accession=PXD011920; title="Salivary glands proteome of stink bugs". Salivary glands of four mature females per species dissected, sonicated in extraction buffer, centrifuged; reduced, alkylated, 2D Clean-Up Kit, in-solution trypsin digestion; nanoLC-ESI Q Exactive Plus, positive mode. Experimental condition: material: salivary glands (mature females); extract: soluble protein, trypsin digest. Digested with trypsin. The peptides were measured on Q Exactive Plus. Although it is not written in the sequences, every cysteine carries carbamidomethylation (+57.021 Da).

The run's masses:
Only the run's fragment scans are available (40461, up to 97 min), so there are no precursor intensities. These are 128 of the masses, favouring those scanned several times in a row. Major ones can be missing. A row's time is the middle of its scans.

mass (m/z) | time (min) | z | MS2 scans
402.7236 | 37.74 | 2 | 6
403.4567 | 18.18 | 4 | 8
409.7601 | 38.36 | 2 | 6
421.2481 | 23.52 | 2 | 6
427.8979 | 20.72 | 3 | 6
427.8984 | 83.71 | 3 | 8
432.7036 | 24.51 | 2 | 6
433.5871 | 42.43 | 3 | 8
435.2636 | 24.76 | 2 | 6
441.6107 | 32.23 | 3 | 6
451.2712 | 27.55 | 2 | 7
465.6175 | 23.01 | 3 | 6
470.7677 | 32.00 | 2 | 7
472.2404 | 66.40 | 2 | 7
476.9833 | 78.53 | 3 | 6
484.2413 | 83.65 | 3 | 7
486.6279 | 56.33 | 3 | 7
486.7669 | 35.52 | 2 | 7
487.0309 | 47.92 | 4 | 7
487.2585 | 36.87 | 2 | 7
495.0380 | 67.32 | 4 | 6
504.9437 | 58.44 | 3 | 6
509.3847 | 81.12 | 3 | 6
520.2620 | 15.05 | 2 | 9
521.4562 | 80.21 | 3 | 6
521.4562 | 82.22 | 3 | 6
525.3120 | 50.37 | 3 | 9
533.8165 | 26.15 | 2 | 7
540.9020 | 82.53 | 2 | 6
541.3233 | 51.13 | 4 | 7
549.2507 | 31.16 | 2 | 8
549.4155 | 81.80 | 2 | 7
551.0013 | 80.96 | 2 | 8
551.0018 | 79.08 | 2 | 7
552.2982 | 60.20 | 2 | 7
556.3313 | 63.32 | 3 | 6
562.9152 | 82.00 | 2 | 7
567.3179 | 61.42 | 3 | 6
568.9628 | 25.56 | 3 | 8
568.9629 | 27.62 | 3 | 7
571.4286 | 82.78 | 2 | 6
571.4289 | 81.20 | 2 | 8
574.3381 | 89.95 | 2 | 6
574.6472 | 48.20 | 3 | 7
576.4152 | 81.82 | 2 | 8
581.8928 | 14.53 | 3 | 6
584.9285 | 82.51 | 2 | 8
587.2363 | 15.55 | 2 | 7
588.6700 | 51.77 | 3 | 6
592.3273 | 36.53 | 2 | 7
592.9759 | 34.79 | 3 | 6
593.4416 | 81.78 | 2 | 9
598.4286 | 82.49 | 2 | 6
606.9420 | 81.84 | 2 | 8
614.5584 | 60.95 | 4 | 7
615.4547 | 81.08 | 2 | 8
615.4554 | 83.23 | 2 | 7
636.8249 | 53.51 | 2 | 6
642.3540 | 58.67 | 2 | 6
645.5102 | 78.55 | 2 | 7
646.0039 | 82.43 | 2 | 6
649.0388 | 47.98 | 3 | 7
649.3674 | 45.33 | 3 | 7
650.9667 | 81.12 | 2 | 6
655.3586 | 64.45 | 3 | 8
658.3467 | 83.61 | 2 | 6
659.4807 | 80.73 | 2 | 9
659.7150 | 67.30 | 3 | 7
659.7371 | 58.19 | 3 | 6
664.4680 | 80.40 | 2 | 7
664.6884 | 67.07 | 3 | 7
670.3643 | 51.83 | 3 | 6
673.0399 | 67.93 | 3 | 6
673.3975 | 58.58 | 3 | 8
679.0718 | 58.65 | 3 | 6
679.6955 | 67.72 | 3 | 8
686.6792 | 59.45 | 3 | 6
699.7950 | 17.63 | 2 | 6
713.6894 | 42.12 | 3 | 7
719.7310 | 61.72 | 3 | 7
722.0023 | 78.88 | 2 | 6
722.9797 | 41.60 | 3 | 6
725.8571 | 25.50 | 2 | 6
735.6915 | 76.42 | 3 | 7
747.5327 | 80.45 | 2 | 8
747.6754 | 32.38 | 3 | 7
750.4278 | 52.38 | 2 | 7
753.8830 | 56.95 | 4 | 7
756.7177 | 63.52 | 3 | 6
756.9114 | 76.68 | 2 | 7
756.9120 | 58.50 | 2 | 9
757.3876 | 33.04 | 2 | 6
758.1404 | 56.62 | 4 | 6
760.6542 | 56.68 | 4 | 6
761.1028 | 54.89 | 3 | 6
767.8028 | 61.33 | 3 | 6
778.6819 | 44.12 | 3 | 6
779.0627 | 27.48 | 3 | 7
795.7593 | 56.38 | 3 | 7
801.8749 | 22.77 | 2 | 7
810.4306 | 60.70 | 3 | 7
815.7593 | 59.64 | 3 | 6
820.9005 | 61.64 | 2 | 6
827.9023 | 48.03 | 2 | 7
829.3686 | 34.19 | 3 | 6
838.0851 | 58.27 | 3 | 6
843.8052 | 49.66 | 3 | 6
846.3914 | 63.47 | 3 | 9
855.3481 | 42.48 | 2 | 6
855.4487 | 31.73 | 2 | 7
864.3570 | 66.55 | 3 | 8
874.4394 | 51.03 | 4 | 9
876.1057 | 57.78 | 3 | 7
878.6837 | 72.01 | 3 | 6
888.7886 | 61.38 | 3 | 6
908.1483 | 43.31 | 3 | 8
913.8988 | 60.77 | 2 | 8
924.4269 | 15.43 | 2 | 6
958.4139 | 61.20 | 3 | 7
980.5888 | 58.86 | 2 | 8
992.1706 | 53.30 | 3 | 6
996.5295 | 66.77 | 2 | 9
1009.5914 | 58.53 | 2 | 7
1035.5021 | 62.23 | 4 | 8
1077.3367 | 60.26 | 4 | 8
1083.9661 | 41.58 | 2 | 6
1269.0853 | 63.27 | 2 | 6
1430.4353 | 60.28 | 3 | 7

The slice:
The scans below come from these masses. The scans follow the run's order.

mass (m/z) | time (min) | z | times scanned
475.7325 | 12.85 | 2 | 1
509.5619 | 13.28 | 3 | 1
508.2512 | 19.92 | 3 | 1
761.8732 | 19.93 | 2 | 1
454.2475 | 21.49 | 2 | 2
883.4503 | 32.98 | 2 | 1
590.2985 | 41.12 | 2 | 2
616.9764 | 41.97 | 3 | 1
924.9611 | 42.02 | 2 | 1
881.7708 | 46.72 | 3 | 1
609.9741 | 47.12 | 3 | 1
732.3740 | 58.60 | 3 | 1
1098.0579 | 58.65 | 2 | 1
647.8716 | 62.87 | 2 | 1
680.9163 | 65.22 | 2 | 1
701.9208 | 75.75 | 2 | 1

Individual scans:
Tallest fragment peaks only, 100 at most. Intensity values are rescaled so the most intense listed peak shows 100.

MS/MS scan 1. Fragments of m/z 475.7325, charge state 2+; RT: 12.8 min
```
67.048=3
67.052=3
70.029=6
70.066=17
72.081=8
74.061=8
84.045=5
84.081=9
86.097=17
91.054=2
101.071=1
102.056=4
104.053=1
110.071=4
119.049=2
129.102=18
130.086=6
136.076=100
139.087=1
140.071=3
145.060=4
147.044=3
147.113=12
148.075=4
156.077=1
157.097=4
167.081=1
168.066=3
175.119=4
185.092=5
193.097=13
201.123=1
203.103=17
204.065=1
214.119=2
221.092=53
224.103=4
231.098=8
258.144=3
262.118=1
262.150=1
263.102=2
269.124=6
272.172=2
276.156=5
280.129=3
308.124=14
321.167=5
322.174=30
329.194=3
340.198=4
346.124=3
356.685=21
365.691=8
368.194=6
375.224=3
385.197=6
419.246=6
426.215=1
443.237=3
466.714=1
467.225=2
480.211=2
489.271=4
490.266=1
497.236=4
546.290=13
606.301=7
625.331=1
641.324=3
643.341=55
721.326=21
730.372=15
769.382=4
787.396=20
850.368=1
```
Identified fragments:
mz,ion
147.113,y1 +K
276.156,y2 +E
375.224,y3 +V
489.271,y4 +N
546.290,y5 +G
643.341,y6 +P
322.174,y6++
730.372,y7 +S
365.691,y7++
787.396,y8 +G
221.092,b2 +YG
308.124,b3 +S
129.102,y1-H2O
130.086,y1-NH3
258.144,y2-H2O
625.331,y6-H2O
356.685,y7-H2O++
769.382,y8-H2O
385.197,y8-H2O++
193.097,a2
280.129,a3
145.060,GS internal
157.097,SP-CO internal
167.081,SP-H2O internal
185.092,SP internal
214.119,NV internal
269.124,PGN internal
368.194,PGNV internal
497.236,PGNVE internal
70.066,imm. P
72.081,imm. V
84.045,imm. E-H2O
84.081,imm. K-NH3
102.056,imm. E
136.076,imm. Y
Proposed peptides:
1. YGSPGNVEK, 99%
Probably co-isolated: TEDYNGPR [z=2] - y1 175.119, b2 231.098, y2 272.172, y3 329.194, b3 346.124, y4 443.237, y5 606.301, y6 721.326, y7 850.368

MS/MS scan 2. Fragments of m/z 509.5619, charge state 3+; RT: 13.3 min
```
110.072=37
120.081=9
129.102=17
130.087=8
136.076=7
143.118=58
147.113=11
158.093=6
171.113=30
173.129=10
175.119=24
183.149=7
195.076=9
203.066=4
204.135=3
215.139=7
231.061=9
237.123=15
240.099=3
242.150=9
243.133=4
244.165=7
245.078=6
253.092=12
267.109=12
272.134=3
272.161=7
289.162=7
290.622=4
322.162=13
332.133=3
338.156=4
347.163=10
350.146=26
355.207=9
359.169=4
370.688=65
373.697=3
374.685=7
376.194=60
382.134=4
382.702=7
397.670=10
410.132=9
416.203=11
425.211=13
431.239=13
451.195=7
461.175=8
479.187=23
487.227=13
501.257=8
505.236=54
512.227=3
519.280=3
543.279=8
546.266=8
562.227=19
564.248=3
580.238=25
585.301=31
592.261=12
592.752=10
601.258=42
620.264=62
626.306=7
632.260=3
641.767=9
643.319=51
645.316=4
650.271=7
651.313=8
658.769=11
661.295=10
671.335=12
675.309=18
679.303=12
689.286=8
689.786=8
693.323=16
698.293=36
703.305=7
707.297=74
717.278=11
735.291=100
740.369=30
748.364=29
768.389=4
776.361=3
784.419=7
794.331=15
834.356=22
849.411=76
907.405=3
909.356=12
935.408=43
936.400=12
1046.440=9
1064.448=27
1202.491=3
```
Identified fragments:
mz,ion
175.119,y1 +R
289.162,y2 +N
376.194,y3 +S
505.236,y4 +E
620.264,y5 +D
735.291,y6 +D
834.356,y7 +V
935.408,y8 +T
1064.448,y9 +E
601.258,y10++ +H
658.769,y11++ +D
707.297,y12++ +P
693.323,b6
347.163,b6++
158.093,y1-NH3
272.134,y2-NH3
359.169,y3-NH3
487.227,y4-H2O
717.278,y6-H2O
1046.440,y9-H2O
698.293,y12-H2O++
675.309,b6-H2O
338.156,b6-H2O++
183.149,a2
203.066,DD-CO internal
231.061,DD internal
245.078,DE internal
253.092,DH internal
267.109,HE internal
350.146,PDH internal
382.134,DHE internal
479.187,PDHE internal
580.238,PDHET internal
679.303,PDHETV internal
110.072,imm. H
Proposed peptides:
1. IPDHETVDDESNR, 99%

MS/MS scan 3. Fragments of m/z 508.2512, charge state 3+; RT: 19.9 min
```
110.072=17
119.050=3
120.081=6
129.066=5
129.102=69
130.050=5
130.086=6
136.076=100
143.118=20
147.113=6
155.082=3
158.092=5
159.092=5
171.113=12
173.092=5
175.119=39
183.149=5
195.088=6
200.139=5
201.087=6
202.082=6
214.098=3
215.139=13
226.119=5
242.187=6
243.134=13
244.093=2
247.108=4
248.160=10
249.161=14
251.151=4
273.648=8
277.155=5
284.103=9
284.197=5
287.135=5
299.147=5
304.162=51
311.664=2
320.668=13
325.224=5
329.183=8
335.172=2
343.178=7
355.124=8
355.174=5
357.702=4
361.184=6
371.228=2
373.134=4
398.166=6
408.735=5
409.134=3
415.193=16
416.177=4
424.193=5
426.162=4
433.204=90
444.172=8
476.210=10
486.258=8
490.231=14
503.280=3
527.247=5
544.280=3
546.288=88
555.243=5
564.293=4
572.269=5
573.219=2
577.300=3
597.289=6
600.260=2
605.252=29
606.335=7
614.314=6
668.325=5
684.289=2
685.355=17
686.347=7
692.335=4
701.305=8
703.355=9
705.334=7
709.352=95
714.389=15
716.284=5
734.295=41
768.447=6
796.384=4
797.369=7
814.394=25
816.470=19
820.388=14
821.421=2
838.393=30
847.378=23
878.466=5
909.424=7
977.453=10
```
Identified fragments:
mz,ion
175.119,y1 +R
304.162,y2 +E
433.204,y3 +E
546.288,y4 +L
273.648,y4++
709.352,y5 +Y
838.393,y6 +E
909.424,y7 +A
705.334,y11++
242.187,b2 +IK
371.228,b3 +E
486.258,b4 +D
614.314,b5 +Q
685.355,b6 +A
343.178,b6++
814.394,b7 +E
977.453,b8 +Y
158.092,y1-NH3
287.135,y2-NH3
415.193,y3-H2O
416.177,y3-NH3
820.388,y6-H2O
597.289,b5-NH3
299.147,b5-NH3++
668.325,b6-NH3
796.384,b7-H2O
797.369,b7-NH3
173.092,AE-CO internal
201.087,AE internal
215.139,LE-CO internal
243.134,LE internal
244.093,DQ internal
249.161,YL-CO internal
277.155,YL internal
355.124,EDQ-H2O internal
373.134,EDQ internal
444.172,EDQA internal
136.076,imm. Y
Proposed peptides:
1. IKEDQAEYLEER, 99%

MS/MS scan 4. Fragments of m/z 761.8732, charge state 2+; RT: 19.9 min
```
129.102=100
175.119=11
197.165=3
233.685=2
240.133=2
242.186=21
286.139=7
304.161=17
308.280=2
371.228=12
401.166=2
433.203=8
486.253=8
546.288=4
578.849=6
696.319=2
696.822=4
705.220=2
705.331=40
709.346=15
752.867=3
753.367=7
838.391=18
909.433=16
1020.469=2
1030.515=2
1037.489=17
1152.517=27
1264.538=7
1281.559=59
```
Same neutral mass as scan 3, at another charge and at about the same time. Shared peaks include scan 3's y1, y2, y3, y4, y5, y6, y7 and y11++.
Identified fragments:
mz,ion
175.119,y1 +R
304.161,y2 +E
433.203,y3 +E
546.288,y4 +L
709.346,y5 +Y
838.391,y6 +E
909.433,y7 +A
1037.489,y8 +Q
1152.517,y9 +D
1281.559,y10 +E
705.331,y11++ +K
242.186,b2 +IK
371.228,b3 +E
486.253,b4 +D
1020.469,y8-NH3
1264.538,y10-NH3
696.319,y11-H2O++
696.822,y11-NH3++
752.867,precursor-H2O++
Proposed peptides:
1. IKEDQAEYLEER, 99%

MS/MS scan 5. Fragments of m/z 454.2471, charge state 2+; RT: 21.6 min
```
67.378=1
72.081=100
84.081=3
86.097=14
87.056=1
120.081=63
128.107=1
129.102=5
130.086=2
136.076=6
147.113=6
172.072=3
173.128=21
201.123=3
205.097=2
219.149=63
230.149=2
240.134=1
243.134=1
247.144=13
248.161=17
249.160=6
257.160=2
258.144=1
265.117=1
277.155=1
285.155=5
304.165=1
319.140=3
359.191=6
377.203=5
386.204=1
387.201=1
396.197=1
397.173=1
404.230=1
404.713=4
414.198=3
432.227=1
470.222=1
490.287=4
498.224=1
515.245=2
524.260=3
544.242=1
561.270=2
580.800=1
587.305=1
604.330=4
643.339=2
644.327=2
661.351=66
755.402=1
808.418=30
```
Identified fragments:
mz,ion
147.113,y1 +K
248.161,y2 +T
377.203,y3 +E
490.287,y4 +L
604.330,y5 +N
661.351,y6 +G
808.418,y7 +F
404.713,y7++
247.144,b2 +VF
304.165,b3 +G
129.102,y1-H2O
130.086,y1-NH3
230.149,y2-H2O
359.191,y3-H2O
587.305,y5-NH3
643.339,y6-H2O
644.327,y6-NH3
396.197,y7-NH3++
219.149,a2
172.072,GN internal
205.097,FG internal
243.134,LE internal
285.155,GNL internal
319.140,FGN internal
414.198,GNLE internal
432.227,FGNL internal
72.081,imm. V
84.081,imm. K-NH3
86.097,imm. L/I
87.056,imm. N
120.081,imm. F
Proposed peptides:
1. VFGNLETK, 99%

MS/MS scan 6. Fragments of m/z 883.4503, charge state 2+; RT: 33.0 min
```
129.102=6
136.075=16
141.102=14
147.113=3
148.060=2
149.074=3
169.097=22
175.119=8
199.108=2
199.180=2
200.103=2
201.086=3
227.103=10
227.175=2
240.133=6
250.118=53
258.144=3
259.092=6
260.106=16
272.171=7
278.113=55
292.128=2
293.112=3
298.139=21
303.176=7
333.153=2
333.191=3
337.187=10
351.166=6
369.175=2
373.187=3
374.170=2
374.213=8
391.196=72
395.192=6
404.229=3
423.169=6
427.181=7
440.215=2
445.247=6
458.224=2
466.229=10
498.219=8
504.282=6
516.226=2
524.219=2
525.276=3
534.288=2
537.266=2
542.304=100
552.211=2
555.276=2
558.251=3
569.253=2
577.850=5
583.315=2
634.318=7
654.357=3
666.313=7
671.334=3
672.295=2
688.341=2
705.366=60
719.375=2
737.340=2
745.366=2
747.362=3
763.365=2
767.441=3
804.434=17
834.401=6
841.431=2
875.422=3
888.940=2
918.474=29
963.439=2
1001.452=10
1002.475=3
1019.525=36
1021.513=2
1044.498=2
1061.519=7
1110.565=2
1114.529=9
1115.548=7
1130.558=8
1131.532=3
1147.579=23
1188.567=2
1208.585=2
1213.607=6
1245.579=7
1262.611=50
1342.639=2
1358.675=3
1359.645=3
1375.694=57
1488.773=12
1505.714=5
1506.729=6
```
Identified fragments:
mz,ion
175.119,y1 +R
303.176,y2 +Q
374.213,y3 +A
445.247,y4 +A
542.304,y5 +P
705.366,y6 +Y
804.434,y7 +V
918.474,y8 +N
1019.525,y9 +T
1147.579,y10 +Q
1262.611,y11 +D
1375.694,y12 +L
688.341,y12++
1488.773,y13 +I
278.113,b2 +NY
391.196,b3 +I
504.282,b4 +L
747.362,b6 +DQ
1061.519,b9 +TNV
525.276,y5-NH3
1130.558,y10-NH3
1245.579,y11-NH3
1358.675,y12-NH3
260.106,b2-H2O
373.187,b3-H2O
374.170,b3-NH3
1044.498,b9-NH3
250.118,a2
719.375,a6
141.102,PA-CO internal
169.097,PA internal
199.180,IL-CO internal
200.103,AQ internal
227.175,IL internal
240.133,PAA internal
458.224,LDQT internal
136.075,imm. Y
Proposed peptides:
1. NYILDQTNVYPAAQR, 99%

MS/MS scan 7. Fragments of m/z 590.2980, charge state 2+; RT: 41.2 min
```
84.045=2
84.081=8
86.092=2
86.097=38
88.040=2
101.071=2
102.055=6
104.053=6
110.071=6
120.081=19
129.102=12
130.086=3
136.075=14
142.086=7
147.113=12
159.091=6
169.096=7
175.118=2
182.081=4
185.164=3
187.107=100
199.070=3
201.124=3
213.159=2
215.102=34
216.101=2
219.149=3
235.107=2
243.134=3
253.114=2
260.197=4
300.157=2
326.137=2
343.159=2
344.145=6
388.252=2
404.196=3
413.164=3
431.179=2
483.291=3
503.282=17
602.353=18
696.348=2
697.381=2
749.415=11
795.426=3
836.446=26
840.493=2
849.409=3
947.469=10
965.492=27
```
Identified fragments:
mz,ion
147.113,y1 +K
260.197,y2 +L
388.252,y3 +Q
503.282,y4 +D
602.353,y5 +V
749.415,y6 +F
836.446,y7 +S
965.492,y8 +E
215.102,b2 +DV
344.145,b3 +E
431.179,b4 +S
129.102,y1-H2O
130.086,y1-NH3
326.137,b3-H2O
413.164,b4-H2O
88.040,a1
187.107,a2
235.107,SF internal
343.159,VDQ internal
84.045,imm. E-H2O
84.081,imm. K-NH3
86.097,imm. L/I
101.071,imm. Q
102.055,imm. E
120.081,imm. F
Proposed peptides:
1. DVESFVDQLK, 99%

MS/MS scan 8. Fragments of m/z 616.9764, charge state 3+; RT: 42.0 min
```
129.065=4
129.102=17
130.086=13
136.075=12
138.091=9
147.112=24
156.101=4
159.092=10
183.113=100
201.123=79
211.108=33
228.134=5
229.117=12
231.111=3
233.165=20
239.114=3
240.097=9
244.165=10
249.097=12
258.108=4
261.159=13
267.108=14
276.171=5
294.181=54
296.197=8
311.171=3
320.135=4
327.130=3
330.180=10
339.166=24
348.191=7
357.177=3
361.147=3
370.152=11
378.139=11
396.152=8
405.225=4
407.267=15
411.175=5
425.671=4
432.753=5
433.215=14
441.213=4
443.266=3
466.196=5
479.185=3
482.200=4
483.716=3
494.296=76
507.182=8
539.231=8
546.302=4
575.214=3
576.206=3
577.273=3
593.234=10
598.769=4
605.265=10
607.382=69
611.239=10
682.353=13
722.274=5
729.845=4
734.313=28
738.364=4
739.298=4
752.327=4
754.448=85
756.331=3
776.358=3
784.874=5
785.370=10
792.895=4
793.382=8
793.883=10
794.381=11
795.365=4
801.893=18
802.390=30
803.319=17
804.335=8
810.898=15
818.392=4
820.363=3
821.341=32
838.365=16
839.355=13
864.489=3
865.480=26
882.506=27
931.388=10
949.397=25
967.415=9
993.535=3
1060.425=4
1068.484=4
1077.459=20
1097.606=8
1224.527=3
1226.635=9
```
Identified fragments:
mz,ion
147.112,y1 +K
294.181,y2 +F
407.267,y3 +L
494.296,y4 +S
607.382,y5 +L
754.448,y6 +F
882.506,y7 +Q
1097.606,y9 +SQ
1226.635,y10 +E
682.353,y11++ +H
810.898,y13++ +QE
229.117,b2 +EV
357.177,b3 +Q
752.327,b6 +EHE
839.355,b7 +S
967.415,b8 +Q
129.102,y1-H2O
130.086,y1-NH3
276.171,y2-H2O
864.489,y7-H2O
865.480,y7-NH3
432.753,y7-H2O++
993.535,y8-NH3
738.364,y12-NH3++
801.893,y13-H2O++
802.390,y13-NH3++
211.108,b2-H2O
339.166,b3-H2O
605.265,b5-H2O
734.313,b6-H2O
821.341,b7-H2O
411.175,b7-H2O++
949.397,b8-H2O
1077.459,b9-H2O
539.231,b9-H2O++
1224.527,b10-H2O
201.123,a2
228.134,VQ internal
233.165,FL-CO internal
239.114,EH-CO internal
240.097,QE-H2O internal
249.097,EH-H2O internal
258.108,QE internal
261.159,FL internal
267.108,EH internal
330.180,FLS-H2O internal
348.191,FLS internal
378.139,EHE-H2O internal
396.152,EHE internal
482.200,HESQ internal
Proposed peptides:
1. EVQEHESQQFLSLFK, 99%

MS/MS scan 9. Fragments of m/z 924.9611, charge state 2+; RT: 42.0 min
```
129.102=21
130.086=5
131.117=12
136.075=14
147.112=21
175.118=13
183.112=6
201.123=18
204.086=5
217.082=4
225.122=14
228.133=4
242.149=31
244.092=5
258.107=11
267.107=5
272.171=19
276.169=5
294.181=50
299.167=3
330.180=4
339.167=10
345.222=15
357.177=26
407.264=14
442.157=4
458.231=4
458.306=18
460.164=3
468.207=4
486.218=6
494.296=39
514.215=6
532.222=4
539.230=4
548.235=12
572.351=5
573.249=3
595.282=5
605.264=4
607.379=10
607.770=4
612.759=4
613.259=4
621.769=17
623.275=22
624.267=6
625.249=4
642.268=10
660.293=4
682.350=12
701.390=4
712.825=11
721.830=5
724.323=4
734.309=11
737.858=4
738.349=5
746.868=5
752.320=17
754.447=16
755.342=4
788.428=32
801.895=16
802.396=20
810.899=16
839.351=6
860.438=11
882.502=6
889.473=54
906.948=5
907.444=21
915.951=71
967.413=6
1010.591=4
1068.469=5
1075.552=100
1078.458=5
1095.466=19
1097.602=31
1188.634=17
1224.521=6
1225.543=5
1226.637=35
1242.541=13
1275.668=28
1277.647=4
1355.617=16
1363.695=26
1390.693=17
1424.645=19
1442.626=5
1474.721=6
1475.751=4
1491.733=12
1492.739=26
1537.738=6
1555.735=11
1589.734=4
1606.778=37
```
Same neutral mass as scan 8, in a different charge state and at about the same time. Recurring here: that scan's y4, y5, y6, y7, y9, y10, y11++ and y13++.
Identified fragments:
mz,ion
147.112,y1 +K
294.181,y2 +F
407.264,y3 +L
494.296,y4 +S
607.379,y5 +L
754.447,y6 +F
882.502,y7 +Q
1097.602,y9 +SQ
1226.637,y10 +E
1363.695,y11 +H
682.350,y11++
1492.739,y12 +E
746.868,y12++
810.899,y13++ +Q
860.438,y14++ +V
357.177,b3 +EVQ
486.218,b4 +E
623.275,b5 +H
752.320,b6 +E
839.351,b7 +S
967.413,b8 +Q
1095.466,b9 +Q
548.235,b9++
1242.541,b10 +F
621.769,b10++
1355.617,b11 +L
721.830,b12++ +S
1555.735,b13 +L
129.102,y1-H2O
130.086,y1-NH3
276.169,y2-H2O
1474.721,y12-H2O
737.858,y12-H2O++
801.895,y13-H2O++
802.396,y13-NH3++
339.167,b3-H2O
468.207,b4-H2O
605.264,b5-H2O
734.309,b6-H2O
539.230,b9-H2O++
1224.521,b10-H2O
612.759,b10-H2O++
613.259,b10-NH3++
1424.645,b12-H2O
712.825,b12-H2O++
1537.738,b13-H2O
201.123,a2
595.282,a5
724.323,a6
915.951,precursor-H2O++
217.082,ES internal
228.133,VQ internal
258.107,QE internal
267.107,EH internal
Proposed peptides:
1. EVQEHESQQFLSLFK, 99%

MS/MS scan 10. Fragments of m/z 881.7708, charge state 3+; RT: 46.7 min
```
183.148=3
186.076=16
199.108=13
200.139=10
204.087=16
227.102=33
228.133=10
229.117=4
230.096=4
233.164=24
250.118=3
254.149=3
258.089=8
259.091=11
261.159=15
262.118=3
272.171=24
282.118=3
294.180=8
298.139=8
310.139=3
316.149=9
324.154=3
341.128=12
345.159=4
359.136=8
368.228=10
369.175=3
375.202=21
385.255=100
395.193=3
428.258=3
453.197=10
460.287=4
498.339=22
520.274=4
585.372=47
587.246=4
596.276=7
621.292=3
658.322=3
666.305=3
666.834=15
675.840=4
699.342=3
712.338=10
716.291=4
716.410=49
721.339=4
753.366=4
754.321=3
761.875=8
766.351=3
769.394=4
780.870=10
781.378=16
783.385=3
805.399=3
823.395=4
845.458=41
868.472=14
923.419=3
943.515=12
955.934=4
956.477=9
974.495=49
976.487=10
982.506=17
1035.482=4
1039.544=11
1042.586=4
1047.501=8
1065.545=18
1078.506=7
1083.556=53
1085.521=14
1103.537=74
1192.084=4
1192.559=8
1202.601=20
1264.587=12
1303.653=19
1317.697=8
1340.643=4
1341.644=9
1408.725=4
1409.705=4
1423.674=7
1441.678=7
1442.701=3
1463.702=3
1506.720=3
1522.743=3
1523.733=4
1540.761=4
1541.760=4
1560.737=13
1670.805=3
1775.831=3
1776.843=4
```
Identified fragments:
mz,ion
385.255,y3 +PLR
498.339,y4 +I
585.372,y5 +S
716.410,y6 +M
845.458,y7 +E
974.495,y8 +E
1103.537,y9 +E
1202.601,y10 +V
1303.653,y11 +T
1463.702,y12 +C
1560.737,y13 +P
780.870,y13++
1775.831,y15 +NT
1078.506,y19++
1192.084,y21++ +NI
261.159,b2 +LF
375.202,b3 +N
769.394,b7
868.472,b8 +V
982.506,b9 +N
1083.556,b10 +T
1340.643,b12 +PC
1441.678,b13 +T
721.339,b13++
1540.761,b14 +V
368.228,y3-NH3
956.477,y8-H2O
1085.521,y9-H2O
1065.545,b10-H2O
1423.674,b13-H2O
712.338,b13-H2O++
1522.743,b14-H2O
1523.733,b14-NH3
761.875,b14-H2O++
955.934,b17-NH3++
233.164,a2
199.108,TP internal
200.139,NI-CO internal
228.133,NI internal
229.117,VE internal
230.096,PC-CO internal
258.089,PC internal
259.091,EE internal
262.118,FN internal
282.118,SGH internal
341.128,TPC-H2O internal
359.136,TPC internal
587.246,PCTVE internal
716.291,PCTVEE internal
781.378,y13++ 13C
1541.760,b14 13C
1776.843,y15 13C
Proposed peptides:
1. LFNISGHVNTPCTVEEEMSIPLR, 99%

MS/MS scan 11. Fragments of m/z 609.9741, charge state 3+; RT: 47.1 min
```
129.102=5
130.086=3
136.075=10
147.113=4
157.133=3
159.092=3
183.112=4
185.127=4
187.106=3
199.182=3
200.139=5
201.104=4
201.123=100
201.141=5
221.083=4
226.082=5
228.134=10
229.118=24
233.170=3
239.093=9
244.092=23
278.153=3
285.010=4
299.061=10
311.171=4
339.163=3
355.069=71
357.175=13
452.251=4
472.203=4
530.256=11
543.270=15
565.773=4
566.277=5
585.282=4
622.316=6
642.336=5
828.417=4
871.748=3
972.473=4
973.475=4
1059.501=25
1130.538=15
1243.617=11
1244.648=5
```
Identified fragments:
mz,ion
147.113,y1 +K
278.153,y2 +M
543.270,y4 +HQ
642.336,y5 +V
828.417,y6 +W
972.473,y8 +GS
1059.501,y9 +S
530.256,y9++
1130.538,y10 +A
565.773,y10++
1243.617,y11 +L
622.316,y11++
229.118,b2 +DI
472.203,b4 +EN
585.282,b5 +I
129.102,y1-H2O
130.086,y1-NH3
201.123,a2
157.133,LA-CO internal
185.127,LA internal
200.139,NI-CO internal
226.082,EN-H2O internal
228.134,NI internal
244.092,EN internal
339.163,IEN-H2O internal
357.175,IEN internal
159.092,imm. W
566.277,y10++ 13C
973.475,y8 13C
Proposed peptides:
1. DIENILASGSWVHQMK, 99%

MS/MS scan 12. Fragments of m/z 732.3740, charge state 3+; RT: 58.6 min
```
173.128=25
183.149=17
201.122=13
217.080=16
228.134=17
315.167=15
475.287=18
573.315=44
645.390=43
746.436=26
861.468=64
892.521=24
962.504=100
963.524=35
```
Identified fragments:
mz,ion
475.287,y4
645.390,y6 +GL
746.436,y7 +T
861.468,y8 +D
962.504,y9 +T
201.122,b2 +SL
315.167,b3 +N
173.128,a2
217.080,TD internal
228.134,LN internal
Proposed peptides:
1. SLNLEEFTEGITDTGLNLTK, 90%

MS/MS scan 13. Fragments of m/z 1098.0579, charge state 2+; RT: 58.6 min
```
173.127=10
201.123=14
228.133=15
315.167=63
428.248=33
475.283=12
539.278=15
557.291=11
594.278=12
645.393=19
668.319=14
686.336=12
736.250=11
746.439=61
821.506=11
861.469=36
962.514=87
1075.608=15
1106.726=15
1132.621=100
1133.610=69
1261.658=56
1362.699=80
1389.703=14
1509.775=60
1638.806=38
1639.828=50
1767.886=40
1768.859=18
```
Same neutral mass as scan 12, in a different charge state and at about the same time. The peaks in common include scan 12's b2, b3, y4, y6, y7, y8 and y9.
Identified fragments:
mz,ion
475.283,y4
645.393,y6 +GL
746.439,y7 +T
861.469,y8 +D
962.514,y9 +T
1075.608,y10 +I
1132.621,y11 +G
1261.658,y12 +E
1362.699,y13 +T
1509.775,y14 +F
1638.806,y15 +E
1767.886,y16 +E
201.123,b2 +SL
315.167,b3 +N
428.248,b4 +L
557.291,b5 +E
686.336,b6 +E
539.278,b5-H2O
668.319,b6-H2O
173.127,a2
228.133,LN internal
Proposed peptides:
1. SLNLEEFTEGITDTGLNLTK, 99%

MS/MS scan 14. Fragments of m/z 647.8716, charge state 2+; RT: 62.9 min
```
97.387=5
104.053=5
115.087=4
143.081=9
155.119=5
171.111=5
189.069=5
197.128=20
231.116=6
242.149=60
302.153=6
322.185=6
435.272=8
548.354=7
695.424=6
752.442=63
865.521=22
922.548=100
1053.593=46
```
Identified fragments:
mz,ion
322.185,y2 +FR
435.272,y3 +L
548.354,y4 +L
695.424,y5 +F
752.442,y6 +G
865.521,y7 +L
922.548,y8 +G
1053.593,y9 +M
143.081,b2 +AA
242.149,b3 +V
115.087,a2
171.111,AV internal
189.069,MG internal
231.116,VM internal
302.153,AVM internal
104.053,imm. M
Proposed peptides:
1. AAVMGLGFLLFR, 99%

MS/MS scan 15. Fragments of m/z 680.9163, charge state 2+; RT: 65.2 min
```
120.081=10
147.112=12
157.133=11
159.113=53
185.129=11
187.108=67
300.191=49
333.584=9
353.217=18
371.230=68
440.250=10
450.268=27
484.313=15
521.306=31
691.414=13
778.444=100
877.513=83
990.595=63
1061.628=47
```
Identified fragments:
mz,ion
147.112,y1 +K
450.268,y4 +GFV
521.306,y5 +A
691.414,y7 +AV
778.444,y8 +S
877.513,y9 +V
990.595,y10 +L
1061.628,y11 +A
187.108,b2 +SV
300.191,b3 +L
371.230,b4 +A
484.313,b5 +L
353.217,b4-H2O
159.113,a2
157.133,LA-CO internal
185.129,LA internal
120.081,imm. F
Proposed peptides:
1. SVLALVSAVAGFVK, 99%

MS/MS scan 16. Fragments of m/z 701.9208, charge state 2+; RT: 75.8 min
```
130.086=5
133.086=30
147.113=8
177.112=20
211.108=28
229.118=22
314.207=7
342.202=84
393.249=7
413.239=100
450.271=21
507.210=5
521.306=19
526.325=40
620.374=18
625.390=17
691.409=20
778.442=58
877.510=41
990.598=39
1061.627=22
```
Compared with scan 15, this peptide measures about 42.01 Da heavier. The peaks in common include that scan's y1, y4, y5, y7, y8, y9, y10 and y11. Moved by the same mass: that scan's b2 to 229.118, b3 to 342.202, b4 to 413.239, b5 to 526.325.
Identified fragments:
mz,ion
147.113,y1 +K
393.249,y3 +FV
450.271,y4 +G
521.306,y5 +A
620.374,y6 +V
691.409,y7 +A
778.442,y8 +S
877.510,y9 +V
990.598,y10 +L
1061.627,y11 +A
229.118,b2 +[Acetyl]-SV
342.202,b3 +L
413.239,b4 +A
526.325,b5 +L
625.390,b6 +V
130.086,y1-NH3
211.108,b2-H2O
314.207,a3
Proposed peptides:
1. [Acetyl]-SVLALVSAVAGFVK, 99%

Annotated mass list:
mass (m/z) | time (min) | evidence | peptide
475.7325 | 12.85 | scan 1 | YGSPGNVEK
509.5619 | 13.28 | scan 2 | IPDHETVDDESNR
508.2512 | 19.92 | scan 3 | IKEDQAEYLEER
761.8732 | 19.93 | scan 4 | IKEDQAEYLEER
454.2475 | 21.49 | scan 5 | VFGNLETK
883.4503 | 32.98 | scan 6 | NYILDQTNVYPAAQR
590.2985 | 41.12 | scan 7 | DVESFVDQLK
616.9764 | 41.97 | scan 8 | EVQEHESQQFLSLFK
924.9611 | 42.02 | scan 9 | EVQEHESQQFLSLFK
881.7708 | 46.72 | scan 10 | LFNISGHVNTPCTVEEEMSIPLR
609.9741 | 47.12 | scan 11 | DIENILASGSWVHQMK
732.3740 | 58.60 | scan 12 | SLNLEEFTEGITDTGLNLTK
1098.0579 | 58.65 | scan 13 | SLNLEEFTEGITDTGLNLTK
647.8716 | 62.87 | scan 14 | AAVMGLGFLLFR
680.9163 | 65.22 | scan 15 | SVLALVSAVAGFVK
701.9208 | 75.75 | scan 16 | [Acetyl]-SVLALVSAVAGFVK